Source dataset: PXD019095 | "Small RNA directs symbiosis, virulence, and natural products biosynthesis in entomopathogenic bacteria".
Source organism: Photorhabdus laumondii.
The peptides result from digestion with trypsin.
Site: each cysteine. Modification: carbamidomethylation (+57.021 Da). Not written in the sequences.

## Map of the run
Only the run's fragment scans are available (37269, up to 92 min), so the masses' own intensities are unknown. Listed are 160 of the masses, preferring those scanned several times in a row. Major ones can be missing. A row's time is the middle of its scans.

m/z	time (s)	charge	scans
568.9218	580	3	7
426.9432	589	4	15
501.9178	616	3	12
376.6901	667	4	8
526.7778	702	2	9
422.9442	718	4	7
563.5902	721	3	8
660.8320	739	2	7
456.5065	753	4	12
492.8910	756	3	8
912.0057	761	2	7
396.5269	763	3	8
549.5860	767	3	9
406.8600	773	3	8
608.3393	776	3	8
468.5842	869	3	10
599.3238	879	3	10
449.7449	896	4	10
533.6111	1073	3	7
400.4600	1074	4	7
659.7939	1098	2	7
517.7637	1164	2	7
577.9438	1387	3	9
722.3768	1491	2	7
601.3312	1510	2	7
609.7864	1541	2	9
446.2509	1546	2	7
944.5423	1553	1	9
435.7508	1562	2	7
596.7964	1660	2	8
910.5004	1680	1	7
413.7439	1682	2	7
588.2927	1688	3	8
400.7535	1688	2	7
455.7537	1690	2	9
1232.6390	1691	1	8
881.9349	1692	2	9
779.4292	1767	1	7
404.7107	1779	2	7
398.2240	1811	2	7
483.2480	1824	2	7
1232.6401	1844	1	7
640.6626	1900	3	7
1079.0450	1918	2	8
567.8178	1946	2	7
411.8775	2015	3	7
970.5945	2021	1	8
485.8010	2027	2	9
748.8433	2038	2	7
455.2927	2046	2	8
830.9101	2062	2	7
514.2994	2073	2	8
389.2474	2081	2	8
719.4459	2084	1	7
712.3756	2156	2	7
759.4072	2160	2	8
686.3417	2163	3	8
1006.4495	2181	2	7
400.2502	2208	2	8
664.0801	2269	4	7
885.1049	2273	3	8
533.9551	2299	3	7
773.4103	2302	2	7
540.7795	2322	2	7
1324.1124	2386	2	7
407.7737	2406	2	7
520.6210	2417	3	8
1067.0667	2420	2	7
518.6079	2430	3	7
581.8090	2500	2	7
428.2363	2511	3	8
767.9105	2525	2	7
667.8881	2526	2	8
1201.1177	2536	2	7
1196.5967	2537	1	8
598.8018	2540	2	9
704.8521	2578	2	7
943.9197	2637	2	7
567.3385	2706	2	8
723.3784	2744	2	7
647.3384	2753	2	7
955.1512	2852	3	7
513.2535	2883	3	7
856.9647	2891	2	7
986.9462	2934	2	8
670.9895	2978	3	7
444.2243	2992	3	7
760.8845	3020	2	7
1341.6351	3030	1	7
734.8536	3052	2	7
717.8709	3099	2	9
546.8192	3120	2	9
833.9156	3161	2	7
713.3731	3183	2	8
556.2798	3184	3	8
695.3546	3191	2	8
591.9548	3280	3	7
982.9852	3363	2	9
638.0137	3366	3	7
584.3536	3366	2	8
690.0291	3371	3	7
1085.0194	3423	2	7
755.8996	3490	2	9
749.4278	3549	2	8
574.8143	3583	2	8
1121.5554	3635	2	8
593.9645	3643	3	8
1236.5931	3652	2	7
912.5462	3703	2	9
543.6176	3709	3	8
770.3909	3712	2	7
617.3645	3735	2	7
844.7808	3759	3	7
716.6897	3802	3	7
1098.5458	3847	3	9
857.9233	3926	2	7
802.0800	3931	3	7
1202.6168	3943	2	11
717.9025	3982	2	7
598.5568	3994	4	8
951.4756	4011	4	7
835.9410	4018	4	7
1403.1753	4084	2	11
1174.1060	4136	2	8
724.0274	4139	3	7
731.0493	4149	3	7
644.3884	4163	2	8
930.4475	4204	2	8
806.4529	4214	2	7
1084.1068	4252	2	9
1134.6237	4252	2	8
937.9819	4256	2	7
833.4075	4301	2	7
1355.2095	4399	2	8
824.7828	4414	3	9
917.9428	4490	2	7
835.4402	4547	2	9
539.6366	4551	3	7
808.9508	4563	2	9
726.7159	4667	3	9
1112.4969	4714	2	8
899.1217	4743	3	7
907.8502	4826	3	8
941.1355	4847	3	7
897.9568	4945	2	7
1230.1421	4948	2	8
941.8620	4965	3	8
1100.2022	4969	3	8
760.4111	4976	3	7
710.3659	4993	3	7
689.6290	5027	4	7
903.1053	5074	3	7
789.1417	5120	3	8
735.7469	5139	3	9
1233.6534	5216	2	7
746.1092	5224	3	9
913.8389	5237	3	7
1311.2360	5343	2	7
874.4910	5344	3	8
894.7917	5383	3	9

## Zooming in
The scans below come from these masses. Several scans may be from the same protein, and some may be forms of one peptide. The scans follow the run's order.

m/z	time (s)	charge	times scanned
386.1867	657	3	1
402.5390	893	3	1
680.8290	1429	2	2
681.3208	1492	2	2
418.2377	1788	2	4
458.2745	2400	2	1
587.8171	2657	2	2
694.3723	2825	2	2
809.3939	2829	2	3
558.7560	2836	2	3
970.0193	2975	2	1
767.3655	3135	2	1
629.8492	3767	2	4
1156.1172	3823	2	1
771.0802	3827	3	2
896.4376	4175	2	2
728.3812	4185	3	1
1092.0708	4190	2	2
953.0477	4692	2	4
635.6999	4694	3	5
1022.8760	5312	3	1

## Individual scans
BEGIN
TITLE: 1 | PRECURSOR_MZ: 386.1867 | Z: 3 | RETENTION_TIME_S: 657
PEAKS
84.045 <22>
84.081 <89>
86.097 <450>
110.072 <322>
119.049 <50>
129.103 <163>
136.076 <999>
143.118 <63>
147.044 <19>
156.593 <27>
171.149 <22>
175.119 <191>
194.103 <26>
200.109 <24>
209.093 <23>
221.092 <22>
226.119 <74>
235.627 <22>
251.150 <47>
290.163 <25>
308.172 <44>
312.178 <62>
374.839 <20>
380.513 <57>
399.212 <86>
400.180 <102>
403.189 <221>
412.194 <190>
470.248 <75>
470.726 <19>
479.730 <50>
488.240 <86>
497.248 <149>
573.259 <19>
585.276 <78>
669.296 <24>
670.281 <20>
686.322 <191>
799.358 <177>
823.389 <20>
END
Call: YGLHTDASHR, probability 99%
Source protein: Phenylalanine--tRNA ligase beta subunit (pheT, Q7N3Q1)
Fragment assignments: imm(Y) at 136.076, imm(L/I) at 86.097, imm(H) at 110.072, y7-H2O(2+) at 403.189, y1 at 175.119, y6 at 686.322, y7(2+) at 412.194, y9(2+) at 497.248, y9-H2O(2+) at 488.240, y3 at 399.212, y5 at 585.276, y4 at 470.248, y2 at 312.178, precursor-NH3(3+) at 380.513, internal-LH at 251.150, internal-GLH at 308.172, y2(2+) at 156.593, y3(2+) at 200.109, b6-H2O at 669.296, y4(2+) at 235.627, b2 at 221.092, y7 at 823.389

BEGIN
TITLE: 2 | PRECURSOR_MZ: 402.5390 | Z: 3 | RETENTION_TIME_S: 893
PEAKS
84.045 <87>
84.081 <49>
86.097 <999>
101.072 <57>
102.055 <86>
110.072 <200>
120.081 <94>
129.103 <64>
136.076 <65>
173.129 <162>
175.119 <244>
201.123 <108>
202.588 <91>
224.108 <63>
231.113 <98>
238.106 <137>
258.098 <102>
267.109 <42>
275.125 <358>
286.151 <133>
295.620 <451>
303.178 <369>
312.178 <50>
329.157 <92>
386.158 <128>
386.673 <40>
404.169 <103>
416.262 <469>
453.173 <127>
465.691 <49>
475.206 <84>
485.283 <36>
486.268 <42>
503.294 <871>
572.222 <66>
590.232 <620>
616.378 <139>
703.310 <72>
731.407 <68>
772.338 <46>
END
Call: HHEADLSLQR, probability 99%
Source protein: a variant or close relative of Phenylalanine--tRNA ligase beta subunit (pheT, Q7N3Q1)
Fragment assignments: imm(L/I) at 86.097, y4 at 503.294, b5 at 590.232, y3 at 416.262, b5(2+) at 295.620, y2 at 303.178, b2 at 275.125, y1 at 175.119, imm(H) at 110.072, internal-LS-CO at 173.129, y5 at 616.378, b4(2+) at 238.106, y2-NH3 at 286.151, b3-H2O at 386.158, internal-HEAD at 453.173, internal-LS at 201.123, b3 at 404.169, b3(2+) at 202.588, imm(E-H2O) at 84.045, imm(E) at 102.055, b4 at 475.206, b6 at 703.310, y6 at 731.407, b5-H2O at 572.222, imm(Q) at 101.072, b7-H2O at 772.338, y4-NH3 at 486.268, internal-HE at 267.109, b7-H2O(2+) at 386.673, y4-H2O at 485.283

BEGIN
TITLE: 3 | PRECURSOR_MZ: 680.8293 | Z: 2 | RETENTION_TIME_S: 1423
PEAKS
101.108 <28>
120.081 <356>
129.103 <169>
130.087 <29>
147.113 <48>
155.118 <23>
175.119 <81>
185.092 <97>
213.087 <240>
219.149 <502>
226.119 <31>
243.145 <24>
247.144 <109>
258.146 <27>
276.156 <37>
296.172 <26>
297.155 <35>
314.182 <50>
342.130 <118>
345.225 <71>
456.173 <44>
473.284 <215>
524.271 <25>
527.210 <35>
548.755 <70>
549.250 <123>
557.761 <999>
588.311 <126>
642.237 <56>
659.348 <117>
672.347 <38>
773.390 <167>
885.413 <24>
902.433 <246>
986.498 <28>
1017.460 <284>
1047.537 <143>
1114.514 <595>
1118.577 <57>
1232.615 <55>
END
Call: FVPDENADQGIR, probability 99%
Source protein: Phenylalanine--tRNA ligase beta subunit (pheT, Q7N3Q1)
Fragment assignments: y10(2+) at 557.761, y10 at 1114.514, a2 at 219.149, imm(F) at 120.081, y9 at 1017.460, y8 at 902.433, internal-PD at 213.087, y4 at 473.284, y7 at 773.390, y5 at 588.311, y10-NH3(2+) at 549.250, internal-PDE at 342.130, y6 at 659.348, b2 at 247.144, internal-PD-CO at 185.092, y1 at 175.119, y3 at 345.225, y10-H2O(2+) at 548.755, internal-PDENAD at 642.237, internal-PDEN at 456.173, internal-PDENA at 527.210, y8-NH3 at 885.413
Probable co-eluting peptide: KNAPAEFVEVEK, 2+, precursor 680.86. Ions: y1 at 147.113, b2 at 243.145, y2 at 276.156, b3 at 314.182, b9 at 986.498, y9 at 1047.537, y10 at 1118.577, y11 at 1232.615

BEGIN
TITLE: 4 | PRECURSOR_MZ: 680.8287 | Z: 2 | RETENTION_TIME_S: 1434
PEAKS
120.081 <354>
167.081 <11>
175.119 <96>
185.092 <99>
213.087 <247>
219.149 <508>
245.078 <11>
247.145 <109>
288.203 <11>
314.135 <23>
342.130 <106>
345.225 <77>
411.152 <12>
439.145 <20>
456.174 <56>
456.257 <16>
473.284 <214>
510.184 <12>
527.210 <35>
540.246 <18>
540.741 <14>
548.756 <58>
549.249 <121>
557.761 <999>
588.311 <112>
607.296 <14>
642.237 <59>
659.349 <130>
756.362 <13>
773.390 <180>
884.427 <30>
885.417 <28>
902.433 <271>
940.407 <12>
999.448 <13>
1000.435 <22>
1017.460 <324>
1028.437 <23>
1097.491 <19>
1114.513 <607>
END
Same precursor as scan 3 and at about the same time. Recurring here: that scan's y4, y5, y6, y7, y8, y9, y10 and y10(2+).
Call: FVPDENADQGIR, probability 99%
Source protein: Phenylalanine--tRNA ligase beta subunit (pheT, Q7N3Q1)
Fragment assignments: y10(2+) at 557.761, y10 at 1114.513, a2 at 219.149, imm(F) at 120.081, y9 at 1017.460, y8 at 902.433, internal-PD at 213.087, y4 at 473.284, y7 at 773.390, y6 at 659.349, y10-NH3(2+) at 549.249, y5 at 588.311, b2 at 247.145, internal-PDE at 342.130, internal-PD-CO at 185.092, y1 at 175.119, y3 at 345.225, internal-PDENAD at 642.237, y10-H2O(2+) at 548.756, internal-PDEN at 456.174, internal-PDENA at 527.210, y8-H2O at 884.427, y8-H2O 13C at 885.417, y9-NH3 at 1000.435, y10-NH3 at 1097.491, y4-NH3 at 456.257, y11(2+) at 607.296, y9-H2O at 999.448, y7-NH3 at 756.362, internal-DE at 245.078, y2 at 288.203

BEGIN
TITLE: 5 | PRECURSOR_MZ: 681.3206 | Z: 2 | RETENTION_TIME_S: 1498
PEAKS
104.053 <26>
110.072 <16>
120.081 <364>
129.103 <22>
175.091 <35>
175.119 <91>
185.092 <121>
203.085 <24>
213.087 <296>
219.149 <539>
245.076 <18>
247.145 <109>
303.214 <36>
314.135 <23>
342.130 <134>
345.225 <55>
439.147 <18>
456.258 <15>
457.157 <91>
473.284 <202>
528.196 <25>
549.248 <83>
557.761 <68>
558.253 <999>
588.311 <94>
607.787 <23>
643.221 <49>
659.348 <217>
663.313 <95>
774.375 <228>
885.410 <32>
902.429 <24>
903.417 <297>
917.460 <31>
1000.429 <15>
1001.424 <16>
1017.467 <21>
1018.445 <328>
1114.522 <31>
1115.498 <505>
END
Relative to scan 3, this peptide measures about 0.98 Da heavier. Recurring here: that scan's b2, y1, y3, y4, y5 and y6. Shifted by that mass, divided by the ion's charge: scan 3's y7 to 774.375, y8 to 903.417, y9 to 1018.445, y10 to 1115.498, y10(2+) to 558.253.
Call: FVPDEN[+0.9840]ADQGIR, probability 99%
Source protein: Phenylalanine--tRNA ligase beta subunit (pheT, Q7N3Q1)
Fragment assignments: y10(2+) at 558.253, a2 at 219.149, y10 at 1115.498, imm(F) at 120.081, y9 at 1018.445, y8 at 903.417, internal-PD at 213.087, y7 at 774.375, y6 at 659.348, y4 at 473.284, internal-PDE at 342.130, internal-PD-CO at 185.092, b2 at 247.145, y5 at 588.311, y1 at 175.119, internal-PDEN[+0.9840] at 457.157, y10-H2O(2+) at 549.248, y3 at 345.225, internal-PDEN[+0.9840]AD at 643.221, y8-H2O at 885.410, internal-PDEN[+0.9840]A at 528.196, y11(2+) at 607.787, internal-DE at 245.076, y9-NH3 at 1001.424, y4-NH3 at 456.258

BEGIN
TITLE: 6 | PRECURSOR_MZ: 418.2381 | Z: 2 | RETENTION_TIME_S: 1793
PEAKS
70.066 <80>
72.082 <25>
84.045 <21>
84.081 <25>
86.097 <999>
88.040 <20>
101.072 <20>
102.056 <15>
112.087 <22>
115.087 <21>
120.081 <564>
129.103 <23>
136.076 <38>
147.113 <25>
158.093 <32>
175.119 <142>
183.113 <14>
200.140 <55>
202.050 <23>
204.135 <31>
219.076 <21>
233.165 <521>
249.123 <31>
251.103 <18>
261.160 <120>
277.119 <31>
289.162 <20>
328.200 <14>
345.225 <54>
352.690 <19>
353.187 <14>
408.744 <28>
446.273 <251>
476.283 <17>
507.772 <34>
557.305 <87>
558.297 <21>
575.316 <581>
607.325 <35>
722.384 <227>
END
Call: LFETGLR, probability 99%
Source protein: Phenylalanine--tRNA ligase beta subunit (pheT, Q7N3Q1)
Fragment assignments: imm(L/I) at 86.097, y5 at 575.316, imm(F) at 120.081, a2 at 233.165, y4 at 446.273, y6 at 722.384, y1 at 175.119, b2 at 261.160, y5-H2O at 557.305, y3 at 345.225, y1-NH3 at 158.093, internal-FE-CO at 249.123, internal-FE at 277.119, imm(R-NH3) at 112.087, imm(E-H2O) at 84.045, y6-H2O(2+) at 352.690, imm(E) at 102.056, y3-NH3 at 328.200, y6-NH3(2+) at 353.187

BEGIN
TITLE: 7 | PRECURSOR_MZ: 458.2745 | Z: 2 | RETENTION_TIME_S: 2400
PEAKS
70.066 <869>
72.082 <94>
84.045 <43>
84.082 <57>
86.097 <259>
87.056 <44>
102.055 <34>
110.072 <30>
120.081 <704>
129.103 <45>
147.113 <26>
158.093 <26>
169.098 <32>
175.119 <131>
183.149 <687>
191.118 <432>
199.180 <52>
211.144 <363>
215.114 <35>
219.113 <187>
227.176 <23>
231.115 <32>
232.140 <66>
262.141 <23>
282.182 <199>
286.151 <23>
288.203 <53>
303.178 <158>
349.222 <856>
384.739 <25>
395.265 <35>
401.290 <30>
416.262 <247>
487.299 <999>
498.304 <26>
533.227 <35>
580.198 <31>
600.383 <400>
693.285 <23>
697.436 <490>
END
Call: FAPLAIAGR, probability 99%
Source protein: Phenylalanine--tRNA ligase beta subunit (pheT, Q7N3Q1)
Fragment assignments: y5 at 487.299, imm(P) at 70.066, y7(2+) at 349.222, imm(F) at 120.081, internal-PL-CO at 183.149, y7 at 697.436, a2 at 191.118, y6 at 600.383, internal-PL at 211.144, imm(L/I) at 86.097, y4 at 416.262, internal-APL at 282.182, b2 at 219.113, y3 at 303.178, y1 at 175.119, y2 at 232.140, y2-NH3 at 215.114, internal-PLAI at 395.265, internal-AP at 169.098, y1-NH3 at 158.093, y8(2+) at 384.739, y3-NH3 at 286.151

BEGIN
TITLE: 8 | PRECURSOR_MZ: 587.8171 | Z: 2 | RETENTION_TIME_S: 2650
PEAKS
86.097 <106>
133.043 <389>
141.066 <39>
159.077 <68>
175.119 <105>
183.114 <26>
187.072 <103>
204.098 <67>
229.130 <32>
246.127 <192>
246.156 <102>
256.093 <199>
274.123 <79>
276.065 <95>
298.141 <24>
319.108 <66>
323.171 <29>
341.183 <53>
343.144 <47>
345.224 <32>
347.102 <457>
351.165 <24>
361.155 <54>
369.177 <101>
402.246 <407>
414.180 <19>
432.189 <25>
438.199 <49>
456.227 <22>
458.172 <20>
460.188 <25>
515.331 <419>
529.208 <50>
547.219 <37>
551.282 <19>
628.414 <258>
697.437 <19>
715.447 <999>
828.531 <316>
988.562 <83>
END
Call: ADCLSIIGVAR, probability 99%
Source protein: Phenylalanine--tRNA ligase beta subunit (pheT, Q7N3Q1)
Fragment assignments: y7 at 715.447, b3 at 347.102, y5 at 515.331, y4 at 402.246, imm(C(cam)) at 133.043, y8 at 828.531, y6 at 628.414, internal-CL-CO at 246.127, imm(L/I) at 86.097, y1 at 175.119, b2 at 187.072, y2 at 246.156, internal-DC at 276.065, y9 at 988.562, internal-CL at 274.123, a2 at 159.077, a3 at 319.108, internal-CLS at 361.155, b5-H2O at 529.208, internal-CLS-H2O at 343.144, b5 at 547.219, y3 at 345.224, y2-NH3 at 229.130, b4 at 460.188, a4 at 432.189, y7-H2O at 697.437

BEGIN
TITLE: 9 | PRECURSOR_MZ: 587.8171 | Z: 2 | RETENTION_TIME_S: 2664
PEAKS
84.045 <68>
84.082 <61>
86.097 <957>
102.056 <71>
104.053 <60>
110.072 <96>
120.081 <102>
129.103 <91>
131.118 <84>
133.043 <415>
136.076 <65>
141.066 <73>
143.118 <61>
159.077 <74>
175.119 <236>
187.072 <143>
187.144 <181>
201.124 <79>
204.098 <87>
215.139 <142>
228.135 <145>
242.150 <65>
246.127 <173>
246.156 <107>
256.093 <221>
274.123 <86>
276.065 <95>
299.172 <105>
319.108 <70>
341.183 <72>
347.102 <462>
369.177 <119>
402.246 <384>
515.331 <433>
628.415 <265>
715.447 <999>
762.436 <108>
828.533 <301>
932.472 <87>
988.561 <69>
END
The same precursor as scan 8 and at about the same time. Shared peaks include that scan's y1, y2, y4, y5, y6, y7, y8 and y9.
Call: ADCLSIIGVAR, probability 99%
Source protein: Phenylalanine--tRNA ligase beta subunit (pheT, Q7N3Q1)
Fragment assignments: y7 at 715.447, imm(L/I) at 86.097, b3 at 347.102, y5 at 515.331, imm(C(cam)) at 133.043, y4 at 402.246, y8 at 828.533, y6 at 628.415, y1 at 175.119, internal-CL-CO at 246.127, internal-GVA at 228.135, b2 at 187.072, y2 at 246.156, internal-DC at 276.065, internal-CL at 274.123, internal-LS at 201.124, a2 at 159.077, a3 at 319.108, y9 at 988.561

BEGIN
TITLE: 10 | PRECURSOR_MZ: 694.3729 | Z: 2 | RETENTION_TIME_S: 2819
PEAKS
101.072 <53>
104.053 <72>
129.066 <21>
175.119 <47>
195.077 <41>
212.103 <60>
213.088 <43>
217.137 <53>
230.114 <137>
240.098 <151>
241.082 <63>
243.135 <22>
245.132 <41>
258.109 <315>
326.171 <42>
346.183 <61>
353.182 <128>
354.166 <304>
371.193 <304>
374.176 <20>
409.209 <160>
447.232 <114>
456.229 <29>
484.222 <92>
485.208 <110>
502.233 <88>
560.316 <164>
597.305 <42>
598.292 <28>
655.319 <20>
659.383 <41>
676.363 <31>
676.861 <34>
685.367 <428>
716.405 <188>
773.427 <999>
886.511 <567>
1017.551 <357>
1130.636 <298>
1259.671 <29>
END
Call: QELMLGGVITGNR, probability 99%
Source protein: Phenylalanine--tRNA ligase beta subunit (pheT, Q7N3Q1)
Fragment assignments: y8 at 773.427, y9 at 886.511, precursor-H2O(2+) at 685.367, y10 at 1017.551, b2 at 258.109, b3 at 371.193, b3-NH3 at 354.166, y11 at 1130.636, y7 at 716.405, y5 at 560.316, b2-H2O at 240.098, a2 at 230.114, b3-H2O at 353.182, y4 at 447.232, b4-NH3 at 485.208, b4-H2O at 484.222, b4 at 502.233, imm(M) at 104.053, b2-NH3 at 241.082, y3 at 346.183, a1 at 101.072, internal-LM-CO at 217.137, y1 at 175.119, b5-H2O at 597.305, y6 at 659.383, internal-LM at 245.132, y12 at 1259.671, b5-NH3 at 598.292, internal-EL at 243.135, internal-ELM at 374.176

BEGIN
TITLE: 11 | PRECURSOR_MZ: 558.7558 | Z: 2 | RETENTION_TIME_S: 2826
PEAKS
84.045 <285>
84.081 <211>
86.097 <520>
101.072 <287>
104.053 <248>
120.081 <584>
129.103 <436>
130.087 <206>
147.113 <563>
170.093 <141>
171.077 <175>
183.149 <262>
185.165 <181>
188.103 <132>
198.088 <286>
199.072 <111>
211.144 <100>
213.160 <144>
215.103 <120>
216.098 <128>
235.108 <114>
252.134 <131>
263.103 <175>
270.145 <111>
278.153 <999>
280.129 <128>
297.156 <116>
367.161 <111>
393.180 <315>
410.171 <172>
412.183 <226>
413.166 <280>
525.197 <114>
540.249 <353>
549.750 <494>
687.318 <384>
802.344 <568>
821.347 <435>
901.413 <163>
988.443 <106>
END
Call: QSVDFFDMK, probability 99%
Source protein: Phenylalanine--tRNA ligase beta subunit (pheT, Q7N3Q1)
Fragment assignments: y2 at 278.153, imm(F) at 120.081, y6 at 802.344, y1 at 147.113, precursor-H2O(2+) at 549.750, y1-H2O at 129.103, b7-H2O at 821.347, y5 at 687.318, y4 at 540.249, y3 at 393.180, a1 at 101.072, b2-H2O at 198.088, imm(Q-NH3) at 84.045, b4-NH3 at 413.166, imm(M) at 104.053, b4-H2O at 412.183, imm(K-NH3) at 84.081, y1-NH3 at 130.087, internal-DF at 263.103, internal-DFF at 410.171, y7 at 901.413, a2 at 188.103, b2 at 216.098, internal-VD at 215.103, b3-H2O at 297.156, internal-DF-CO at 235.108, internal-DFFD at 525.197, b2-NH3 at 199.072, y8 at 988.443

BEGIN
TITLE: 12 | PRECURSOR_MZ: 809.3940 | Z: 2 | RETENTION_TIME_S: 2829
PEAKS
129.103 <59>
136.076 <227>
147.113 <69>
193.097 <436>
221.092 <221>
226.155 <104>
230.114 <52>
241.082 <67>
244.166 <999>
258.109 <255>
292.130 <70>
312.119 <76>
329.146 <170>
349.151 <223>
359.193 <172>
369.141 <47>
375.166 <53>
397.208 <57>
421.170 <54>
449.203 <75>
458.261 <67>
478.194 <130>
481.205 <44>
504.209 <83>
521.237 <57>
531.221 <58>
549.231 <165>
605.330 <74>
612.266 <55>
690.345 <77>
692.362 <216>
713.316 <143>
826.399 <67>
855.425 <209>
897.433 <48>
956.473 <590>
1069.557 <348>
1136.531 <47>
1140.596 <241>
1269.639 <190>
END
Call: GYQEAITYSFVDPK, probability 99%
Source protein: Phenylalanine--tRNA ligase beta subunit (pheT, Q7N3Q1)
Fragment assignments: y2 at 244.166, y8 at 956.473, a2 at 193.097, y9 at 1069.557, internal-QE at 258.109, y10 at 1140.596, imm(Y) at 136.076, b3 at 349.151, b2 at 221.092, y6 at 692.362, y7 at 855.425, y11 at 1269.639, y3 at 359.193, internal-QEA at 329.146, b5 at 549.231, b4 at 478.194, y2-H2O at 226.155, y12-H2O(2+) at 690.345, internal-SFVD at 449.203, y5 at 605.330, internal-YQ at 292.130, y1 at 147.113, y4 at 458.261, y1-H2O at 129.103, b5-H2O at 531.221, a5 at 521.237, internal-YQE at 421.170, internal-QE-CO at 230.114

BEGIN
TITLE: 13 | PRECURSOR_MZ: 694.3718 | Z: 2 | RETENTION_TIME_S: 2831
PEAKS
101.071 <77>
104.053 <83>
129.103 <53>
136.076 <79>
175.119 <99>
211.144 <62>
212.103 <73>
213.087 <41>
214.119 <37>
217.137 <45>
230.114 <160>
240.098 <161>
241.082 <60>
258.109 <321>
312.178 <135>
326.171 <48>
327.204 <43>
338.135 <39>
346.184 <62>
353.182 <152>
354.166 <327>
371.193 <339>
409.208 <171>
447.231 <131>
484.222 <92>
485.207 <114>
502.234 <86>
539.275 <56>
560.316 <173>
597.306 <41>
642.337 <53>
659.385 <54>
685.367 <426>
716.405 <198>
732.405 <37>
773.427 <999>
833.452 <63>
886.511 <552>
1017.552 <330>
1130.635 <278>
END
The same precursor as scan 10 and at about the same time. The peaks in common include scan 10's y4, y5, y6, y7, y8, y9, y10 and y11.
Call: QELMLGGVITGNR, probability 99%
Source protein: Phenylalanine--tRNA ligase beta subunit (pheT, Q7N3Q1)
Fragment assignments: y8 at 773.427, y9 at 886.511, precursor-H2O(2+) at 685.367, b3 at 371.193, y10 at 1017.552, b3-NH3 at 354.166, b2 at 258.109, y11 at 1130.635, y7 at 716.405, y5 at 560.316, b2-H2O at 240.098, a2 at 230.114, b3-H2O at 353.182, y4 at 447.231, b4-NH3 at 485.207, y1 at 175.119, b4-H2O at 484.222, b4 at 502.234, imm(M) at 104.053, a1 at 101.071, y3 at 346.184, b2-NH3 at 241.082, y6 at 659.385, internal-LGGV at 327.204, b5-H2O at 597.306, internal-GGV at 214.119

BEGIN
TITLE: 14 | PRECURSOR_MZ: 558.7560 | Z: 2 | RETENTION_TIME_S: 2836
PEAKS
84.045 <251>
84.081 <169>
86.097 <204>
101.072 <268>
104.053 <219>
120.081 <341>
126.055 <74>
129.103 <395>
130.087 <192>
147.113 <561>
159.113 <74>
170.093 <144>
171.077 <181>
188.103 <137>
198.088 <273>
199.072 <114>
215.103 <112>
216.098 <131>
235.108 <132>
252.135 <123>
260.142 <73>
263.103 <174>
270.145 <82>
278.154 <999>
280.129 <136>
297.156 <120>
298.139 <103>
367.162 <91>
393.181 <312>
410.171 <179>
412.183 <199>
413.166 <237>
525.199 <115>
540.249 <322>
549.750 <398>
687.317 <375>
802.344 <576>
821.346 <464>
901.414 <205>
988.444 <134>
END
The same precursor as scan 11 and at about the same time. Shared peaks include that scan's y1, y2, y3, y4, y5, y6, y7 and y8.
Call: QSVDFFDMK, probability 99%
Source protein: Phenylalanine--tRNA ligase beta subunit (pheT, Q7N3Q1)
Fragment assignments: y2 at 278.154, y6 at 802.344, y1 at 147.113, b7-H2O at 821.346, precursor-H2O(2+) at 549.750, y1-H2O at 129.103, y5 at 687.317, imm(F) at 120.081, y4 at 540.249, y3 at 393.181, b2-H2O at 198.088, a1 at 101.072, imm(Q-NH3) at 84.045, b4-NH3 at 413.166, imm(M) at 104.053, y7 at 901.414, b4-H2O at 412.183, y1-NH3 at 130.087, internal-DFF at 410.171, internal-DF at 263.103, imm(K-NH3) at 84.081, a2 at 188.103, y8 at 988.444, internal-DF-CO at 235.108, b2 at 216.098, b3-H2O at 297.156, internal-DFFD at 525.199, b2-NH3 at 199.072, internal-VD at 215.103, b3-NH3 at 298.139, y2-H2O at 260.142

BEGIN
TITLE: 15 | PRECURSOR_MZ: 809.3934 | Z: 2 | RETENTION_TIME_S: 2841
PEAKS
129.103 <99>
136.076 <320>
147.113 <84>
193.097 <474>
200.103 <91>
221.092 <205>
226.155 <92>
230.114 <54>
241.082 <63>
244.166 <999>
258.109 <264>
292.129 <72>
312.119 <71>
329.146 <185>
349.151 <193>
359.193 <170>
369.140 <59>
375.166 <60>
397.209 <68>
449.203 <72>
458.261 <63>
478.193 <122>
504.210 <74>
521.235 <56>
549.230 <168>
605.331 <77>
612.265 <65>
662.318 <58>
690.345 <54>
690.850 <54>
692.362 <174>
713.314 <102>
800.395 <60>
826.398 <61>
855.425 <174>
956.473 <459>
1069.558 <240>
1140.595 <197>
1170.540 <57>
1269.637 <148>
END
The same precursor as scan 12 and at about the same time. The peaks in common include scan 12's y4, y5, y6, y7, y8, y9, y10 and y11.
Call: GYQEAITYSFVDPK, probability 99%
Source protein: Phenylalanine--tRNA ligase beta subunit (pheT, Q7N3Q1)
Fragment assignments: y2 at 244.166, a2 at 193.097, y8 at 956.473, imm(Y) at 136.076, internal-QE at 258.109, y9 at 1069.558, b2 at 221.092, y10 at 1140.595, b3 at 349.151, internal-QEA at 329.146, y7 at 855.425, y6 at 692.362, y3 at 359.193, b5 at 549.230, y11 at 1269.637, b4 at 478.193, y1-H2O at 129.103, y2-H2O at 226.155, y1 at 147.113, y5 at 605.331, internal-SFVD at 449.203, internal-YQ at 292.129, y4 at 458.261, precursor-H2O(2+) at 800.395, b6 at 662.318, a5 at 521.235, y12-H2O(2+) 13C at 690.850, y12-H2O(2+) at 690.345, internal-QE-CO at 230.114

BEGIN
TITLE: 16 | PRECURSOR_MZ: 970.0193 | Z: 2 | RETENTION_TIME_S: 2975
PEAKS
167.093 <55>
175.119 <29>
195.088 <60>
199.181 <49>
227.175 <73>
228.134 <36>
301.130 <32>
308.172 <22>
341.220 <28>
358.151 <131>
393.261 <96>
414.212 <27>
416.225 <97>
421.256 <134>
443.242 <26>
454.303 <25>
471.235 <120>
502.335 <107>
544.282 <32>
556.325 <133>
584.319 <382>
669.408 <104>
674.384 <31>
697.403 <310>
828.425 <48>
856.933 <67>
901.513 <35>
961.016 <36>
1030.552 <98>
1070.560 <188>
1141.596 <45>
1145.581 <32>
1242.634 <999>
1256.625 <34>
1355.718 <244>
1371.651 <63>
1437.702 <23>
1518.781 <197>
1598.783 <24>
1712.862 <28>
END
Call: LIGHYIPDEQVGDILTR, probability 99%
Source protein: a variant or close relative of Phenylalanine--tRNA ligase beta subunit (pheT, Q7N3Q1)
Fragment assignments: y11 at 1242.634, b5 at 584.319, b6 at 697.403, y12 at 1355.718, y13 at 1518.781, b4 at 421.256, a5 at 556.325, internal-GHY at 358.151, internal-IGHY at 471.235, y4 at 502.335, a6 at 669.408, y9 at 1030.552, a4 at 393.261, b2 at 227.175, y15(2+) at 856.933, internal-GH at 195.088, internal-GH-CO at 167.093, a2 at 199.181, y14(2+) at 828.425, precursor-H2O(2+) at 961.016, internal-QV at 228.134, y8 at 901.513, internal-HY at 301.130, y10 at 1145.581, y6 at 674.384, y1 at 175.119, y15 at 1712.862, internal-HYI at 414.212, b13 at 1437.702, internal-IGH at 308.172

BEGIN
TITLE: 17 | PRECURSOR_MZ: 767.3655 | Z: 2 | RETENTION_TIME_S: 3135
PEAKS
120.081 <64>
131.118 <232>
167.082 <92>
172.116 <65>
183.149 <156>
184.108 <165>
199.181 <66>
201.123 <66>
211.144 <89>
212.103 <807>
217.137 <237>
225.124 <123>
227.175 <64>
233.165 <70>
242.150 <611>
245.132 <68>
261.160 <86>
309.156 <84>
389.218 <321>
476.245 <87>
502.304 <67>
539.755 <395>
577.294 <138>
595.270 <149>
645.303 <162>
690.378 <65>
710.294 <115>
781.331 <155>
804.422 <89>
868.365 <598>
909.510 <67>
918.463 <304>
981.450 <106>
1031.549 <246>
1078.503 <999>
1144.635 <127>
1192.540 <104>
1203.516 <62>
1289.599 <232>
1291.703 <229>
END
Call: MLPNPISADMSAMR, probability 99%
Source protein: Phenylalanine--tRNA ligase beta subunit (pheT, Q7N3Q1)
Fragment assignments: y10 at 1078.503, internal-PN at 212.103, y8 at 868.365, y10(2+) at 539.755, a2 at 217.137, y12 at 1289.599, internal-PN-CO at 184.108, y12(2+) at 645.303, internal-LP-CO at 183.149, y7 at 781.331, y5 at 595.270, y6 at 710.294, y9 at 981.450, y11 at 1192.540, internal-LP at 211.144, internal-PNP at 309.156, b2 at 245.132, internal-IS at 201.123

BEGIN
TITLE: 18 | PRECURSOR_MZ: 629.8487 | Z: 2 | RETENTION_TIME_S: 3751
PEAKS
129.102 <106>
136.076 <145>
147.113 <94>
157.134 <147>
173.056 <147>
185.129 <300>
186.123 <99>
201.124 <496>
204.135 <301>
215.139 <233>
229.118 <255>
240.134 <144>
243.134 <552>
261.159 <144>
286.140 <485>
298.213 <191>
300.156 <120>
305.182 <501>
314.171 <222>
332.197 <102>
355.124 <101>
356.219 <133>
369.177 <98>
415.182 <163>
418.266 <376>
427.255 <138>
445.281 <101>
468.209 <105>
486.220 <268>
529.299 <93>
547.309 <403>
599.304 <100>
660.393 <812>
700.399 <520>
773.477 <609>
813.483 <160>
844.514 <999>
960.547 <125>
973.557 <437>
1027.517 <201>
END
Call: GDLEAILELTGK, probability 99%
Source protein: a variant or close relative of Phenylalanine--tRNA ligase beta subunit (pheT, Q7N3Q1)
Fragment assignments: y8 at 844.514, y6 at 660.393, y7 at 773.477, internal-LE at 243.134, y3 at 305.182, internal-DL-CO at 201.124, b3 at 286.140, y9 at 973.557, y5 at 547.309, y4 at 418.266, y2 at 204.135, b5 at 486.220, internal-DL at 229.118, internal-LT at 215.139, internal-LEA at 314.171, b4 at 415.182, b2 at 173.056, internal-LEAI at 427.255, internal-ILE at 356.219, y1-H2O at 129.102, b5-H2O at 468.209, b6 at 599.304, y2-H2O at 186.123, y1 at 147.113, y5-H2O at 529.299
Probable co-eluting peptide: IALFLPLSGQAK, 2+, precursor 629.38. Ions: b2 at 185.129, b3 at 298.213, b4 at 445.281, y7 at 700.399, y8 at 813.483, y9 at 960.547

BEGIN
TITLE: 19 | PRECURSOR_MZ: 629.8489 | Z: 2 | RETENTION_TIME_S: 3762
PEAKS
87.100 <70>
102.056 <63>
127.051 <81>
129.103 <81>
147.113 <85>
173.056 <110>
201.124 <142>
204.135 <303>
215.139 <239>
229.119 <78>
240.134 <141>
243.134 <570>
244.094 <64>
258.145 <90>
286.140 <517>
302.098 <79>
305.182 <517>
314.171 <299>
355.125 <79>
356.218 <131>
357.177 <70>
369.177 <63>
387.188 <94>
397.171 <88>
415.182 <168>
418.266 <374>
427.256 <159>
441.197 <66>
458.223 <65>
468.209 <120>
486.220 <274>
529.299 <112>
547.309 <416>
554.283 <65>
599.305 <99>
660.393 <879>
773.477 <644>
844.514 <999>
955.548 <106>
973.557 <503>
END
Same precursor as scan 18 and at about the same time. The peaks in common include that scan's y2, y3, y4, y5, y6, y7, y8 and y9.
Call: GDLEAILELTGK, probability 99%
Source protein: a variant or close relative of Phenylalanine--tRNA ligase beta subunit (pheT, Q7N3Q1)
Fragment assignments: y8 at 844.514, y6 at 660.393, y7 at 773.477, internal-LE at 243.134, b3 at 286.140, y3 at 305.182, y9 at 973.557, y5 at 547.309, y4 at 418.266, y2 at 204.135, internal-LEA at 314.171, b5 at 486.220, internal-LT at 215.139, b4 at 415.182, internal-LEAI at 427.256, internal-DL-CO at 201.124, internal-ILE at 356.218, b5-H2O at 468.209, y5-H2O at 529.299, b2 at 173.056, y9-H2O at 955.548, b6 at 599.305, a4 at 387.188, a3 at 258.145, b4-H2O at 397.171, y1 at 147.113, y1-H2O at 129.103, internal-DL at 229.119, a5 at 458.223, imm(E) at 102.056

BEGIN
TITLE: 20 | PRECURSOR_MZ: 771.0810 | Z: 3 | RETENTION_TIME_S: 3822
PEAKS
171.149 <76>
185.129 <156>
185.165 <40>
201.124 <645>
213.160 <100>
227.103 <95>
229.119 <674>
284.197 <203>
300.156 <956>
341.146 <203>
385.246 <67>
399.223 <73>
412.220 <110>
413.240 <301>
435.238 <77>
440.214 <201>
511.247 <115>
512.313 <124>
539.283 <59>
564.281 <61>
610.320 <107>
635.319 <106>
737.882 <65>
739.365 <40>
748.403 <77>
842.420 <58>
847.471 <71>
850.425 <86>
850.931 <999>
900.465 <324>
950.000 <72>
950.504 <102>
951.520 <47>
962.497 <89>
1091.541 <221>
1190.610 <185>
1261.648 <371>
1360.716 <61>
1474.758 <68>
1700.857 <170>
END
Call: DIAIVVPENVAVEDVLAECKK, probability 99%
Source protein: Phenylalanine--tRNA ligase beta subunit (pheT, Q7N3Q1)
Fragment assignments: y15(2+) at 850.931, b3 at 300.156, b2 at 229.119, a2 at 201.124, y11 at 1261.648, y16(2+) at 900.465, b4 at 413.240, y9 at 1091.541, internal-AIV at 284.197, internal-PEN at 341.146, internal-VPEN at 440.214, y10 at 1190.610, y15 at 1700.857, internal-IA at 185.129, b5 at 512.313, internal-PENVA at 511.247, internal-PENVAV at 610.320, y5 at 635.319, y17(2+) 13C at 950.504, internal-IV at 213.160, internal-PE at 227.103, y8 at 962.497, y3 at 435.238, y6 at 748.403, internal-VAVE at 399.223, y17(2+) at 950.000, y7 at 847.471, y13 at 1474.758, a4 at 385.246, y13(2+) at 737.882, y12 at 1360.716, y4 at 564.281, y15-NH3(2+) at 842.420, b9 at 951.520, internal-IV-CO at 185.165

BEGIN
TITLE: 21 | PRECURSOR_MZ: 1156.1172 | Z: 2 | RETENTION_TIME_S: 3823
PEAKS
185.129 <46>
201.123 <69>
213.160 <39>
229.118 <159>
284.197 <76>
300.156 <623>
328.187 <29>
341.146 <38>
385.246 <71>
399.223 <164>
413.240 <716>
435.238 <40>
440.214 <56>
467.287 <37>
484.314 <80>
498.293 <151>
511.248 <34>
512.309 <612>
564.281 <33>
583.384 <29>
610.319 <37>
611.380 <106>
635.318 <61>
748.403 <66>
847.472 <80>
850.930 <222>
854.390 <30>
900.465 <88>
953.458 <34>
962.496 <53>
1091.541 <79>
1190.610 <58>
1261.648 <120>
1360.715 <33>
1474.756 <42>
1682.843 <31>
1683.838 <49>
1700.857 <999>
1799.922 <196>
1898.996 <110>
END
Same neutral mass as scan 20, at another charge and at about the same time. Recurring here: that scan's y9, y10, y11, y12, y13, y15, y15(2+) and y16(2+).
Call: DIAIVVPENVAVEDVLAECKK, probability 99%
Source protein: Phenylalanine--tRNA ligase beta subunit (pheT, Q7N3Q1)
Fragment assignments: y15 at 1700.857, b4 at 413.240, b3 at 300.156, b5 at 512.309, y15(2+) at 850.930, y16 at 1799.922, internal-VAVE at 399.223, b2 at 229.118, y11 at 1261.648, y17 at 1898.996, b6 at 611.380, y16(2+) at 900.465, a5 at 484.314, y7 at 847.472, y9 at 1091.541, internal-AIV at 284.197, a4 at 385.246, a2 at 201.123, y6 at 748.403, y5 at 635.318, y10 at 1190.610, internal-VPEN at 440.214, y8 at 962.496, y15-NH3 at 1683.838, internal-IA at 185.129, y13 at 1474.756, y3 at 435.238, internal-IV at 213.160, internal-PEN at 341.146, internal-PENVAV at 610.319, internal-PENVA at 511.248, y4 at 564.281, y12 at 1360.715, y15-H2O at 1682.843, a6 at 583.384, internal-DVL at 328.187

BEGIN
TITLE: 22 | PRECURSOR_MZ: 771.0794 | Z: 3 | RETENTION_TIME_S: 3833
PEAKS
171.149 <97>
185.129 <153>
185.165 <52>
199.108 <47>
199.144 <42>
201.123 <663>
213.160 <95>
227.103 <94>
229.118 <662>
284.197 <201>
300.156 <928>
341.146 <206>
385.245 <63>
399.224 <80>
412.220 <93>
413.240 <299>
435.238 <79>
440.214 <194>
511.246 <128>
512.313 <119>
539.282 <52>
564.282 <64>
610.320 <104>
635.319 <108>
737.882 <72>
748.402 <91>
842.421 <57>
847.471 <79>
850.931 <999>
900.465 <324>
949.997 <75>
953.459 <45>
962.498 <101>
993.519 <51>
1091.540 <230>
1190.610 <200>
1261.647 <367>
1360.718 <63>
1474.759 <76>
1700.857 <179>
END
The same neutral mass as scan 21, in a different charge state and at about the same time. Recurring here: that scan's y9, y10, y11, y12, y13, y15, y15(2+) and y16(2+).
Call: DIAIVVPENVAVEDVLAECKK, probability 99%
Source protein: Phenylalanine--tRNA ligase beta subunit (pheT, Q7N3Q1)
Fragment assignments: y15(2+) at 850.931, b3 at 300.156, a2 at 201.123, b2 at 229.118, y11 at 1261.647, y16(2+) at 900.465, b4 at 413.240, y9 at 1091.540, internal-PEN at 341.146, internal-AIV at 284.197, y10 at 1190.610, internal-VPEN at 440.214, y15 at 1700.857, internal-IA at 185.129, internal-PENVA at 511.246, b5 at 512.313, y5 at 635.319, internal-PENVAV at 610.320, y8 at 962.498, internal-VV-CO at 171.149, internal-IV at 213.160, internal-PE at 227.103, y6 at 748.402, internal-VAVE at 399.224, y3 at 435.238, y7 at 847.471, y13 at 1474.759, y17(2+) at 949.997, y13(2+) at 737.882, y4 at 564.282, a4 at 385.245, y12 at 1360.718, y15-NH3(2+) at 842.421, internal-IV-CO at 185.165, internal-PE-CO at 199.108, internal-VV at 199.144

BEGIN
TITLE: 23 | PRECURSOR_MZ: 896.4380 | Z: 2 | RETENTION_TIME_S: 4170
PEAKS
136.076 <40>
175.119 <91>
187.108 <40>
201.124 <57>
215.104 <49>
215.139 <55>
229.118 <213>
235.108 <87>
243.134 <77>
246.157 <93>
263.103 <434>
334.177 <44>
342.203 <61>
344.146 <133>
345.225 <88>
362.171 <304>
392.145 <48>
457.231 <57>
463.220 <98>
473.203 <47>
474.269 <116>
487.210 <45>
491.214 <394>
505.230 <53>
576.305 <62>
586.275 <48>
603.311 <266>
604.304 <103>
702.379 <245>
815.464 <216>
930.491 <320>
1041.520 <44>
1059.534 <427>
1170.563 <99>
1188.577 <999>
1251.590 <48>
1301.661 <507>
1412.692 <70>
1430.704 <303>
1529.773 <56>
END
Call: FDVEIEEDLVEEVAR, probability 99%
Source protein: Phenylalanine--tRNA ligase beta subunit (pheT, Q7N3Q1)
Fragment assignments: y10 at 1188.577, y11 at 1301.661, b2 at 263.103, y9 at 1059.534, b4 at 491.214, y8 at 930.491, b3 at 362.171, y12 at 1430.704, y5 at 603.311, y6 at 702.379, y7 at 815.464, internal-VE at 229.118, internal-DVE at 344.146, y4 at 474.269, b5 at 604.304, y10-H2O at 1170.563, a4 at 463.220, y2 at 246.157, y1 at 175.119, y3 at 345.225, a2 at 235.108, internal-EI at 243.134, y12-H2O at 1412.692, a5 at 576.305, internal-VEI at 342.203, internal-DVEI at 457.231, internal-VE-CO at 201.124, y13 at 1529.773, internal-EI-CO at 215.139, internal-DV at 215.104, b4-H2O at 473.203, internal-IEED at 487.210, a3 at 334.177, y9-H2O at 1041.520, internal-DV-CO at 187.108

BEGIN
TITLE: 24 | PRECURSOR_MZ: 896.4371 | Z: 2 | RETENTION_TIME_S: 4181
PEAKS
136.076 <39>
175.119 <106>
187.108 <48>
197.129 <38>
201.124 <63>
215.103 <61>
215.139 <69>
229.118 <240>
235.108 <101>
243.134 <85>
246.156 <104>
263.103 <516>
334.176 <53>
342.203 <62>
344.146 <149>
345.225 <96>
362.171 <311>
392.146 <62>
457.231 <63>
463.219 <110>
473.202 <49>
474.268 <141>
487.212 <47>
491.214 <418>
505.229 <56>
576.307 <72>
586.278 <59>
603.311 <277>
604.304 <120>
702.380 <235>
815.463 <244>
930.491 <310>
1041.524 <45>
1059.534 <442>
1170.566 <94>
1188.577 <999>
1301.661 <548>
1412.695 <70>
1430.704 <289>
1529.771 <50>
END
The same precursor as scan 23 and at about the same time. Recurring here: scan 23's y6, y7, y8, y9, y10, y11, y12 and y13.
Call: FDVEIEEDLVEEVAR, probability 99%
Source protein: Phenylalanine--tRNA ligase beta subunit (pheT, Q7N3Q1)
Fragment assignments: y10 at 1188.577, y11 at 1301.661, b2 at 263.103, y9 at 1059.534, b4 at 491.214, b3 at 362.171, y8 at 930.491, y12 at 1430.704, y5 at 603.311, y7 at 815.463, internal-VE at 229.118, y6 at 702.380, internal-DVE at 344.146, y4 at 474.268, b5 at 604.304, a4 at 463.219, y1 at 175.119, y2 at 246.156, a2 at 235.108, y3 at 345.225, y10-H2O at 1170.566, internal-EI at 243.134, a5 at 576.307, y12-H2O at 1412.695, internal-EI-CO at 215.139, internal-DVEI at 457.231, internal-VE-CO at 201.124, internal-VEI at 342.203, internal-DV at 215.103, a3 at 334.176, y13 at 1529.771, b4-H2O at 473.202, internal-DV-CO at 187.108, internal-IEED at 487.212, y9-H2O at 1041.524

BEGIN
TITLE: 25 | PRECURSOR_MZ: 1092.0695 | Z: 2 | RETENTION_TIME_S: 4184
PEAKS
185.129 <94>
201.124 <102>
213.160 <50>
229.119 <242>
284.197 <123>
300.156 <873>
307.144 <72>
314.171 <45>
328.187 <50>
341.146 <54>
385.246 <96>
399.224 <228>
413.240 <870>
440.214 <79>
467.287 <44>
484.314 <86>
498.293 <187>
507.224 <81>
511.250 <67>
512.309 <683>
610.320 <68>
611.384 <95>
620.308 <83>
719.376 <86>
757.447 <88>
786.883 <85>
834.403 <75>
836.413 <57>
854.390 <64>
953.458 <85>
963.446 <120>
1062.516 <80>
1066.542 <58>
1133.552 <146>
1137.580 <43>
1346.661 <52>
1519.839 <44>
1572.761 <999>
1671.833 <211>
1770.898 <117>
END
Against scan 22, the neutral mass is about 128.09 Da lighter. Recurring here: that scan's b2, b3, b4 and b5. Shifted by that mass: scan 22's y3 to 307.144 (y2 here), y5 to 507.224 (y4 here), y6 to 620.308 (y5 here), y7 to 719.376 (y6 here), y8 to 834.403 (y7 here).
Call: DIAIVVPENVAVEDVLAECK, probability 99%
Source protein: Phenylalanine--tRNA ligase beta subunit (pheT, Q7N3Q1)
Fragment assignments: y14 at 1572.761, b3 at 300.156, b4 at 413.240, b5 at 512.309, b2 at 229.119, internal-VAVE at 399.224, y15 at 1671.833, y10 at 1133.552, internal-AIV at 284.197, y8 at 963.446, y16 at 1770.898, a2 at 201.124, a4 at 385.246, internal-IA at 185.129, a5 at 484.314, y6 at 719.376, y14(2+) at 786.883, y5 at 620.308, y4 at 507.224, y9 at 1062.516, internal-VPEN at 440.214, y7 at 834.403, y2 at 307.144, internal-PENVAV at 610.320, internal-PENVA at 511.250, y15(2+) at 836.413, internal-PEN at 341.146, y12 at 1346.661, internal-IV at 213.160, internal-DVL at 328.187, internal-LAE at 314.171

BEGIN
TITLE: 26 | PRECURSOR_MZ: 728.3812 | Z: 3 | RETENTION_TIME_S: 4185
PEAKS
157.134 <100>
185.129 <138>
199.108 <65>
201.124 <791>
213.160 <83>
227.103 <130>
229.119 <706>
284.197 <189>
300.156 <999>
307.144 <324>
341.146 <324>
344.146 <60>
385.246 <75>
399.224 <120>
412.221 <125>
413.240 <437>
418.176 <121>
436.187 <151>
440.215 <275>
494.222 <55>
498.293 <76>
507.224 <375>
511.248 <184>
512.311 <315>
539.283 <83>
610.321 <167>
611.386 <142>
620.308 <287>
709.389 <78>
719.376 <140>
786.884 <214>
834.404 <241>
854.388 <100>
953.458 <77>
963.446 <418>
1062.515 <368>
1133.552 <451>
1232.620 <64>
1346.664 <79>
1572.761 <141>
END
Same neutral mass as scan 25, in a different charge state and at about the same time. The peaks in common include scan 25's y6, y7, y8, y9, y10, y12, y14 and y14(2+).
Call: DIAIVVPENVAVEDVLAECK, probability 99%
Source protein: Phenylalanine--tRNA ligase beta subunit (pheT, Q7N3Q1)
Fragment assignments: b3 at 300.156, a2 at 201.124, b2 at 229.119, y10 at 1133.552, b4 at 413.240, y8 at 963.446, y4 at 507.224, y9 at 1062.515, y2 at 307.144, internal-PEN at 341.146, b5 at 512.311, y5 at 620.308, internal-VPEN at 440.215, y7 at 834.404, y14(2+) at 786.884, internal-AIV at 284.197, internal-PENVA at 511.248, internal-PENVAV at 610.321, y3 at 436.187, y14 at 1572.761, y6 at 719.376, internal-IA at 185.129, internal-PE at 227.103, y3-H2O at 418.176, internal-VAVE at 399.224, internal-IA-CO at 157.134, internal-IV at 213.160, y12 at 1346.664, a4 at 385.246, internal-PE-CO at 199.108, y11 at 1232.620, internal-VED at 344.146

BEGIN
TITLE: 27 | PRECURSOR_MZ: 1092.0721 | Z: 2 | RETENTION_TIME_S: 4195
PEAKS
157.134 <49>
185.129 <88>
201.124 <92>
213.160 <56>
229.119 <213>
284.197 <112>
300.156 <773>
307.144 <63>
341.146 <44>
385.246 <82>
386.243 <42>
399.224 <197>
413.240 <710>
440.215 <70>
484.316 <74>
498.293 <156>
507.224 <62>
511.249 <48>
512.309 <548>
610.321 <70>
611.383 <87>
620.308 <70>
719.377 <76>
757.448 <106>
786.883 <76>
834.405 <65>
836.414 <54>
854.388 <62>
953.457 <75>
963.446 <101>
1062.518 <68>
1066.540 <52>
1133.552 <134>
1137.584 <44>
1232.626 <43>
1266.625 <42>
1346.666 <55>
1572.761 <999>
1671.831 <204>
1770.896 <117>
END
Same precursor as scan 25 and at about the same time. Recurring here: that scan's y9, y10, y12, y14, y14(2+), y15, y15(2+) and y16.
Call: DIAIVVPENVAVEDVLAECK, probability 99%
Source protein: Phenylalanine--tRNA ligase beta subunit (pheT, Q7N3Q1)
Fragment assignments: y14 at 1572.761, b3 at 300.156, b4 at 413.240, b5 at 512.309, b2 at 229.119, y15 at 1671.831, internal-VAVE at 399.224, y10 at 1133.552, y16 at 1770.896, internal-AIV at 284.197, y8 at 963.446, a2 at 201.124, internal-IA at 185.129, b6 at 611.383, a4 at 385.246, y14(2+) at 786.883, y6 at 719.377, a5 at 484.316, internal-PENVAV at 610.321, y5 at 620.308, internal-VPEN at 440.215, y9 at 1062.518, y7 at 834.405, y2 at 307.144, y4 at 507.224, internal-IV at 213.160, y12 at 1346.666, y15(2+) at 836.414, internal-IA-CO at 157.134, internal-PENVA at 511.249, internal-PEN at 341.146, y11 at 1232.626, a4 13C at 386.243

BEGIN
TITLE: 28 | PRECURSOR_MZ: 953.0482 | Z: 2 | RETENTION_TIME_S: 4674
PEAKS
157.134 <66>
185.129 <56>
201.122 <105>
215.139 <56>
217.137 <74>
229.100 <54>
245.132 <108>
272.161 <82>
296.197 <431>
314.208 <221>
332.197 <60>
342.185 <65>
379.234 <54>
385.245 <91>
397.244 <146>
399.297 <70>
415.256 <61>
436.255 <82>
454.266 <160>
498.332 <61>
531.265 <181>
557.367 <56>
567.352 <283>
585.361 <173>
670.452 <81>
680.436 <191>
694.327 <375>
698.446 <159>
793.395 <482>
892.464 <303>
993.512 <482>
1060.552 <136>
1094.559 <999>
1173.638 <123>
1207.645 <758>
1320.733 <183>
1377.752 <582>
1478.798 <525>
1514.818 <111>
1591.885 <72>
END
Call: LSLLTGLLTTVVYNQNR, probability 99%
Source protein: Phenylalanine--tRNA ligase beta subunit (pheT, Q7N3Q1)
Fragment assignments: y9 at 1094.559, y10 at 1207.645, y12 at 1377.752, y13 at 1478.798, y6 at 793.395, y8 at 993.512, b3-H2O at 296.197, y5 at 694.327, y7 at 892.464, b6-H2O at 567.352, b3 at 314.208, b7-H2O at 680.436, y11 at 1320.733, y4 at 531.265, b6 at 585.361, b7 at 698.446, b2 at 201.122, internal-LLTG at 385.245, internal-LTG at 272.161, a7 at 670.452, y14 at 1591.885, internal-SLLT at 415.256, a6 at 557.367, internal-LT at 215.139

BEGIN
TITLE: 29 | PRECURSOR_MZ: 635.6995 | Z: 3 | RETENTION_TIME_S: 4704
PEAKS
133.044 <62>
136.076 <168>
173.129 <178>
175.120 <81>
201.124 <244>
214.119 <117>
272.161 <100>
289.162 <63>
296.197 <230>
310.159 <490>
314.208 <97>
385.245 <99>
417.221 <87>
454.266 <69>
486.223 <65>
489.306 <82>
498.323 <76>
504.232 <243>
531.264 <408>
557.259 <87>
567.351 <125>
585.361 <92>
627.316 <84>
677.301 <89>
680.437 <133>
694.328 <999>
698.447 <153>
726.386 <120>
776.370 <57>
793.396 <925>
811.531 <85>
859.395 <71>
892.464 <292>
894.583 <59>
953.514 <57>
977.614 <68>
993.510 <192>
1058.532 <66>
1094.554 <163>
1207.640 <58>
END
Same neutral mass as scan 28, in a different charge state. Shared peaks include scan 28's b7, y4, y5, y6, y7, y8, y9 and y10.
Call: LSLLTGLLTTVVYNQNR, probability 99%
Source protein: Phenylalanine--tRNA ligase beta subunit (pheT, Q7N3Q1)
Fragment assignments: y5 at 694.328, y6 at 793.396, y4 at 531.264, y7 at 892.464, b2 at 201.124, b3-H2O at 296.197, y8 at 993.510, a2 at 173.129, imm(Y) at 136.076, y9 at 1094.554, b7 at 698.447, b7-H2O at 680.437, b6-H2O at 567.351, internal-LTG at 272.161, internal-LLTG at 385.245, b3 at 314.208, b6 at 585.361, y5-NH3 at 677.301, y3 at 417.221, b8 at 811.531, y1 at 175.120, y2 at 289.162, y10 at 1207.640, y6-NH3 at 776.370

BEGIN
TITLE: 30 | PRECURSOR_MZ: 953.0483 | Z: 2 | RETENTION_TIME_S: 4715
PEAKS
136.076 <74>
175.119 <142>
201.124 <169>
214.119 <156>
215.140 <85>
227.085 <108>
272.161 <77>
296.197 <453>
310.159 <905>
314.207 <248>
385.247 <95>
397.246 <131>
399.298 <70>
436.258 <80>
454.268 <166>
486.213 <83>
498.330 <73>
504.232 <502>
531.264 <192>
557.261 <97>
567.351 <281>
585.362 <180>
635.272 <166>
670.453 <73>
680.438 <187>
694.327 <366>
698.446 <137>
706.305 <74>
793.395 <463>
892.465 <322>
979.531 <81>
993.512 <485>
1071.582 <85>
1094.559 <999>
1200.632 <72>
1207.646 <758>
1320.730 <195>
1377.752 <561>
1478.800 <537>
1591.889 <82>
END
The same precursor as scan 28. Shared peaks include that scan's y7, y8, y9, y10, y11, y12, y13 and y14.
Call: LSLLTGLLTTVVYNQNR, probability 99%
Source protein: Phenylalanine--tRNA ligase beta subunit (pheT, Q7N3Q1)
Fragment assignments: y9 at 1094.559, y10 at 1207.646, y12 at 1377.752, y13 at 1478.800, y8 at 993.512, y6 at 793.395, b3-H2O at 296.197, y5 at 694.327, y7 at 892.465, b6-H2O at 567.351, b3 at 314.207, y11 at 1320.730, y4 at 531.264, b7-H2O at 680.438, b6 at 585.362, b2 at 201.124, y1 at 175.119, b7 at 698.446, internal-LLTG at 385.247, internal-LT at 215.140, y14 at 1591.889, internal-LTG at 272.161, imm(Y) at 136.076, a7 at 670.453

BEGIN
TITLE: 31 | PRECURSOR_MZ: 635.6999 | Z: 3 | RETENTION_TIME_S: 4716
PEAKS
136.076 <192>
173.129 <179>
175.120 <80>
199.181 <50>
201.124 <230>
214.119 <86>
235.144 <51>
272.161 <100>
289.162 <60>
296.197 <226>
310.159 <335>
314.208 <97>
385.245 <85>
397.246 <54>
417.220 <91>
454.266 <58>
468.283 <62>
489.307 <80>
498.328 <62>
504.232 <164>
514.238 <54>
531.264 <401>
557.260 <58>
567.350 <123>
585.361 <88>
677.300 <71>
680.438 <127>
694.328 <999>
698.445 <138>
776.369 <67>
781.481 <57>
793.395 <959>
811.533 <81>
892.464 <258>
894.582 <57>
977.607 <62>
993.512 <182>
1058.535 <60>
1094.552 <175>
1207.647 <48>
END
Same precursor as scan 29 and at about the same time. The peaks in common include that scan's y3, y4, y5, y6, y7, y8, y9 and y10.
Call: LSLLTGLLTTVVYNQNR, probability 99%
Source protein: Phenylalanine--tRNA ligase beta subunit (pheT, Q7N3Q1)
Fragment assignments: y5 at 694.328, y6 at 793.395, y4 at 531.264, y7 at 892.464, b2 at 201.124, b3-H2O at 296.197, imm(Y) at 136.076, y8 at 993.512, a2 at 173.129, y9 at 1094.552, b7 at 698.445, b7-H2O at 680.438, b6-H2O at 567.350, internal-LTG at 272.161, b3 at 314.208, y3 at 417.220, b6 at 585.361, internal-LLTG at 385.245, b8 at 811.533, y1 at 175.120, y5-NH3 at 677.300, y6-NH3 at 776.369, y2 at 289.162, y4-NH3 at 514.238, y10 at 1207.647

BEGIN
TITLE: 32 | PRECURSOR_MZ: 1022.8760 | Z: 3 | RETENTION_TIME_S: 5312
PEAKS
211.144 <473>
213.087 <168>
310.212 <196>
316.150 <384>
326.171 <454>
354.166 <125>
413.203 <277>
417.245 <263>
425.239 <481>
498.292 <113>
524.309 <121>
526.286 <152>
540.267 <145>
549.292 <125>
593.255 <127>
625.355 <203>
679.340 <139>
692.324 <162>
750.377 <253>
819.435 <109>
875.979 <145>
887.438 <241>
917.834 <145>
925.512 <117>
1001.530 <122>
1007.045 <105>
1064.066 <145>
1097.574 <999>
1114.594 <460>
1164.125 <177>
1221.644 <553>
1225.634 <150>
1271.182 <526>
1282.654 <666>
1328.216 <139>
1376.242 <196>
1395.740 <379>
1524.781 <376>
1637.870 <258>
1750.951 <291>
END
Call: SIDPIVDVTNYVLLELGQPLHAFDLER, probability 99%
Source protein: Phenylalanine--tRNA ligase beta subunit (pheT, Q7N3Q1)
Fragment assignments: y9 at 1097.574, y11 at 1282.654, y21(2+) at 1221.644, y22(2+) at 1271.182, internal-DPIV at 425.239, internal-PI at 211.144, y19(2+) at 1114.594, internal-IDP at 326.171, b3 at 316.150, y12 at 1395.740, y13 at 1524.781, y15 at 1750.951, b4 at 413.203, y3 at 417.245, y14 at 1637.870, y6 at 750.377, y7 at 887.438, b6 at 625.355, y24(2+) at 1376.242, internal-PIV at 310.212, y20(2+) at 1164.125, internal-DP at 213.087, b5 at 526.286, y10 at 1225.634, y15(2+) at 875.979, y18(2+) at 1064.066, y24(3+) at 917.834, y5 at 679.340, y9(2+) at 549.292, internal-PIVDV at 524.309, y16(2+) at 925.512, a5 at 498.292, y14(2+) at 819.435, y17(2+) at 1007.045

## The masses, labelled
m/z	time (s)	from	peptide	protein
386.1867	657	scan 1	YGLHTDASHR	pheT
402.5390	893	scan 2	HHEADLSLQR	a variant or close relative of pheT
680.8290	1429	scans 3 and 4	FVPDENADQGIR	pheT
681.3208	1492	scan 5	FVPDEN[+0.9840]ADQGIR	pheT
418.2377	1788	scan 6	LFETGLR	pheT
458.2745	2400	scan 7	FAPLAIAGR	pheT
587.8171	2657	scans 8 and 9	ADCLSIIGVAR	pheT
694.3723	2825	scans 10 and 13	QELMLGGVITGNR	pheT
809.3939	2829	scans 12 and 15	GYQEAITYSFVDPK	pheT
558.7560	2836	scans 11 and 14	QSVDFFDMK	pheT
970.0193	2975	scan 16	LIGHYIPDEQVGDILTR	a variant or close relative of pheT
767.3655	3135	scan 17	MLPNPISADMSAMR	pheT
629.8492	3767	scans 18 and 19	GDLEAILELTGK	a variant or close relative of pheT
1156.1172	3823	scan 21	DIAIVVPENVAVEDVLAECKK	pheT
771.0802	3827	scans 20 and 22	DIAIVVPENVAVEDVLAECKK	pheT
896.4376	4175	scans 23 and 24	FDVEIEEDLVEEVAR	pheT
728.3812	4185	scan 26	DIAIVVPENVAVEDVLAECK	pheT
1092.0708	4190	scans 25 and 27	DIAIVVPENVAVEDVLAECK	pheT
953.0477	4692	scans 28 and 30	LSLLTGLLTTVVYNQNR	pheT
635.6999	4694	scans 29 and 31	LSLLTGLLTTVVYNQNR	pheT
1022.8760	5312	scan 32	SIDPIVDVTNYVLLELGQPLHAFDLER	pheT

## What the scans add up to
- Scans 1, 2, 3, 4, 5, 6, 7, 8, 9, 10, 11, 12, 13, 14, 15, 16, 17, 18, 19, 20, 21, 22, 23, 24, 25, 26, 27, 28, 29, 30, 31 and 32: 17 peptides of Phenylalanine--tRNA ligase beta subunit (pheT, Q7N3Q1) or of its close relatives.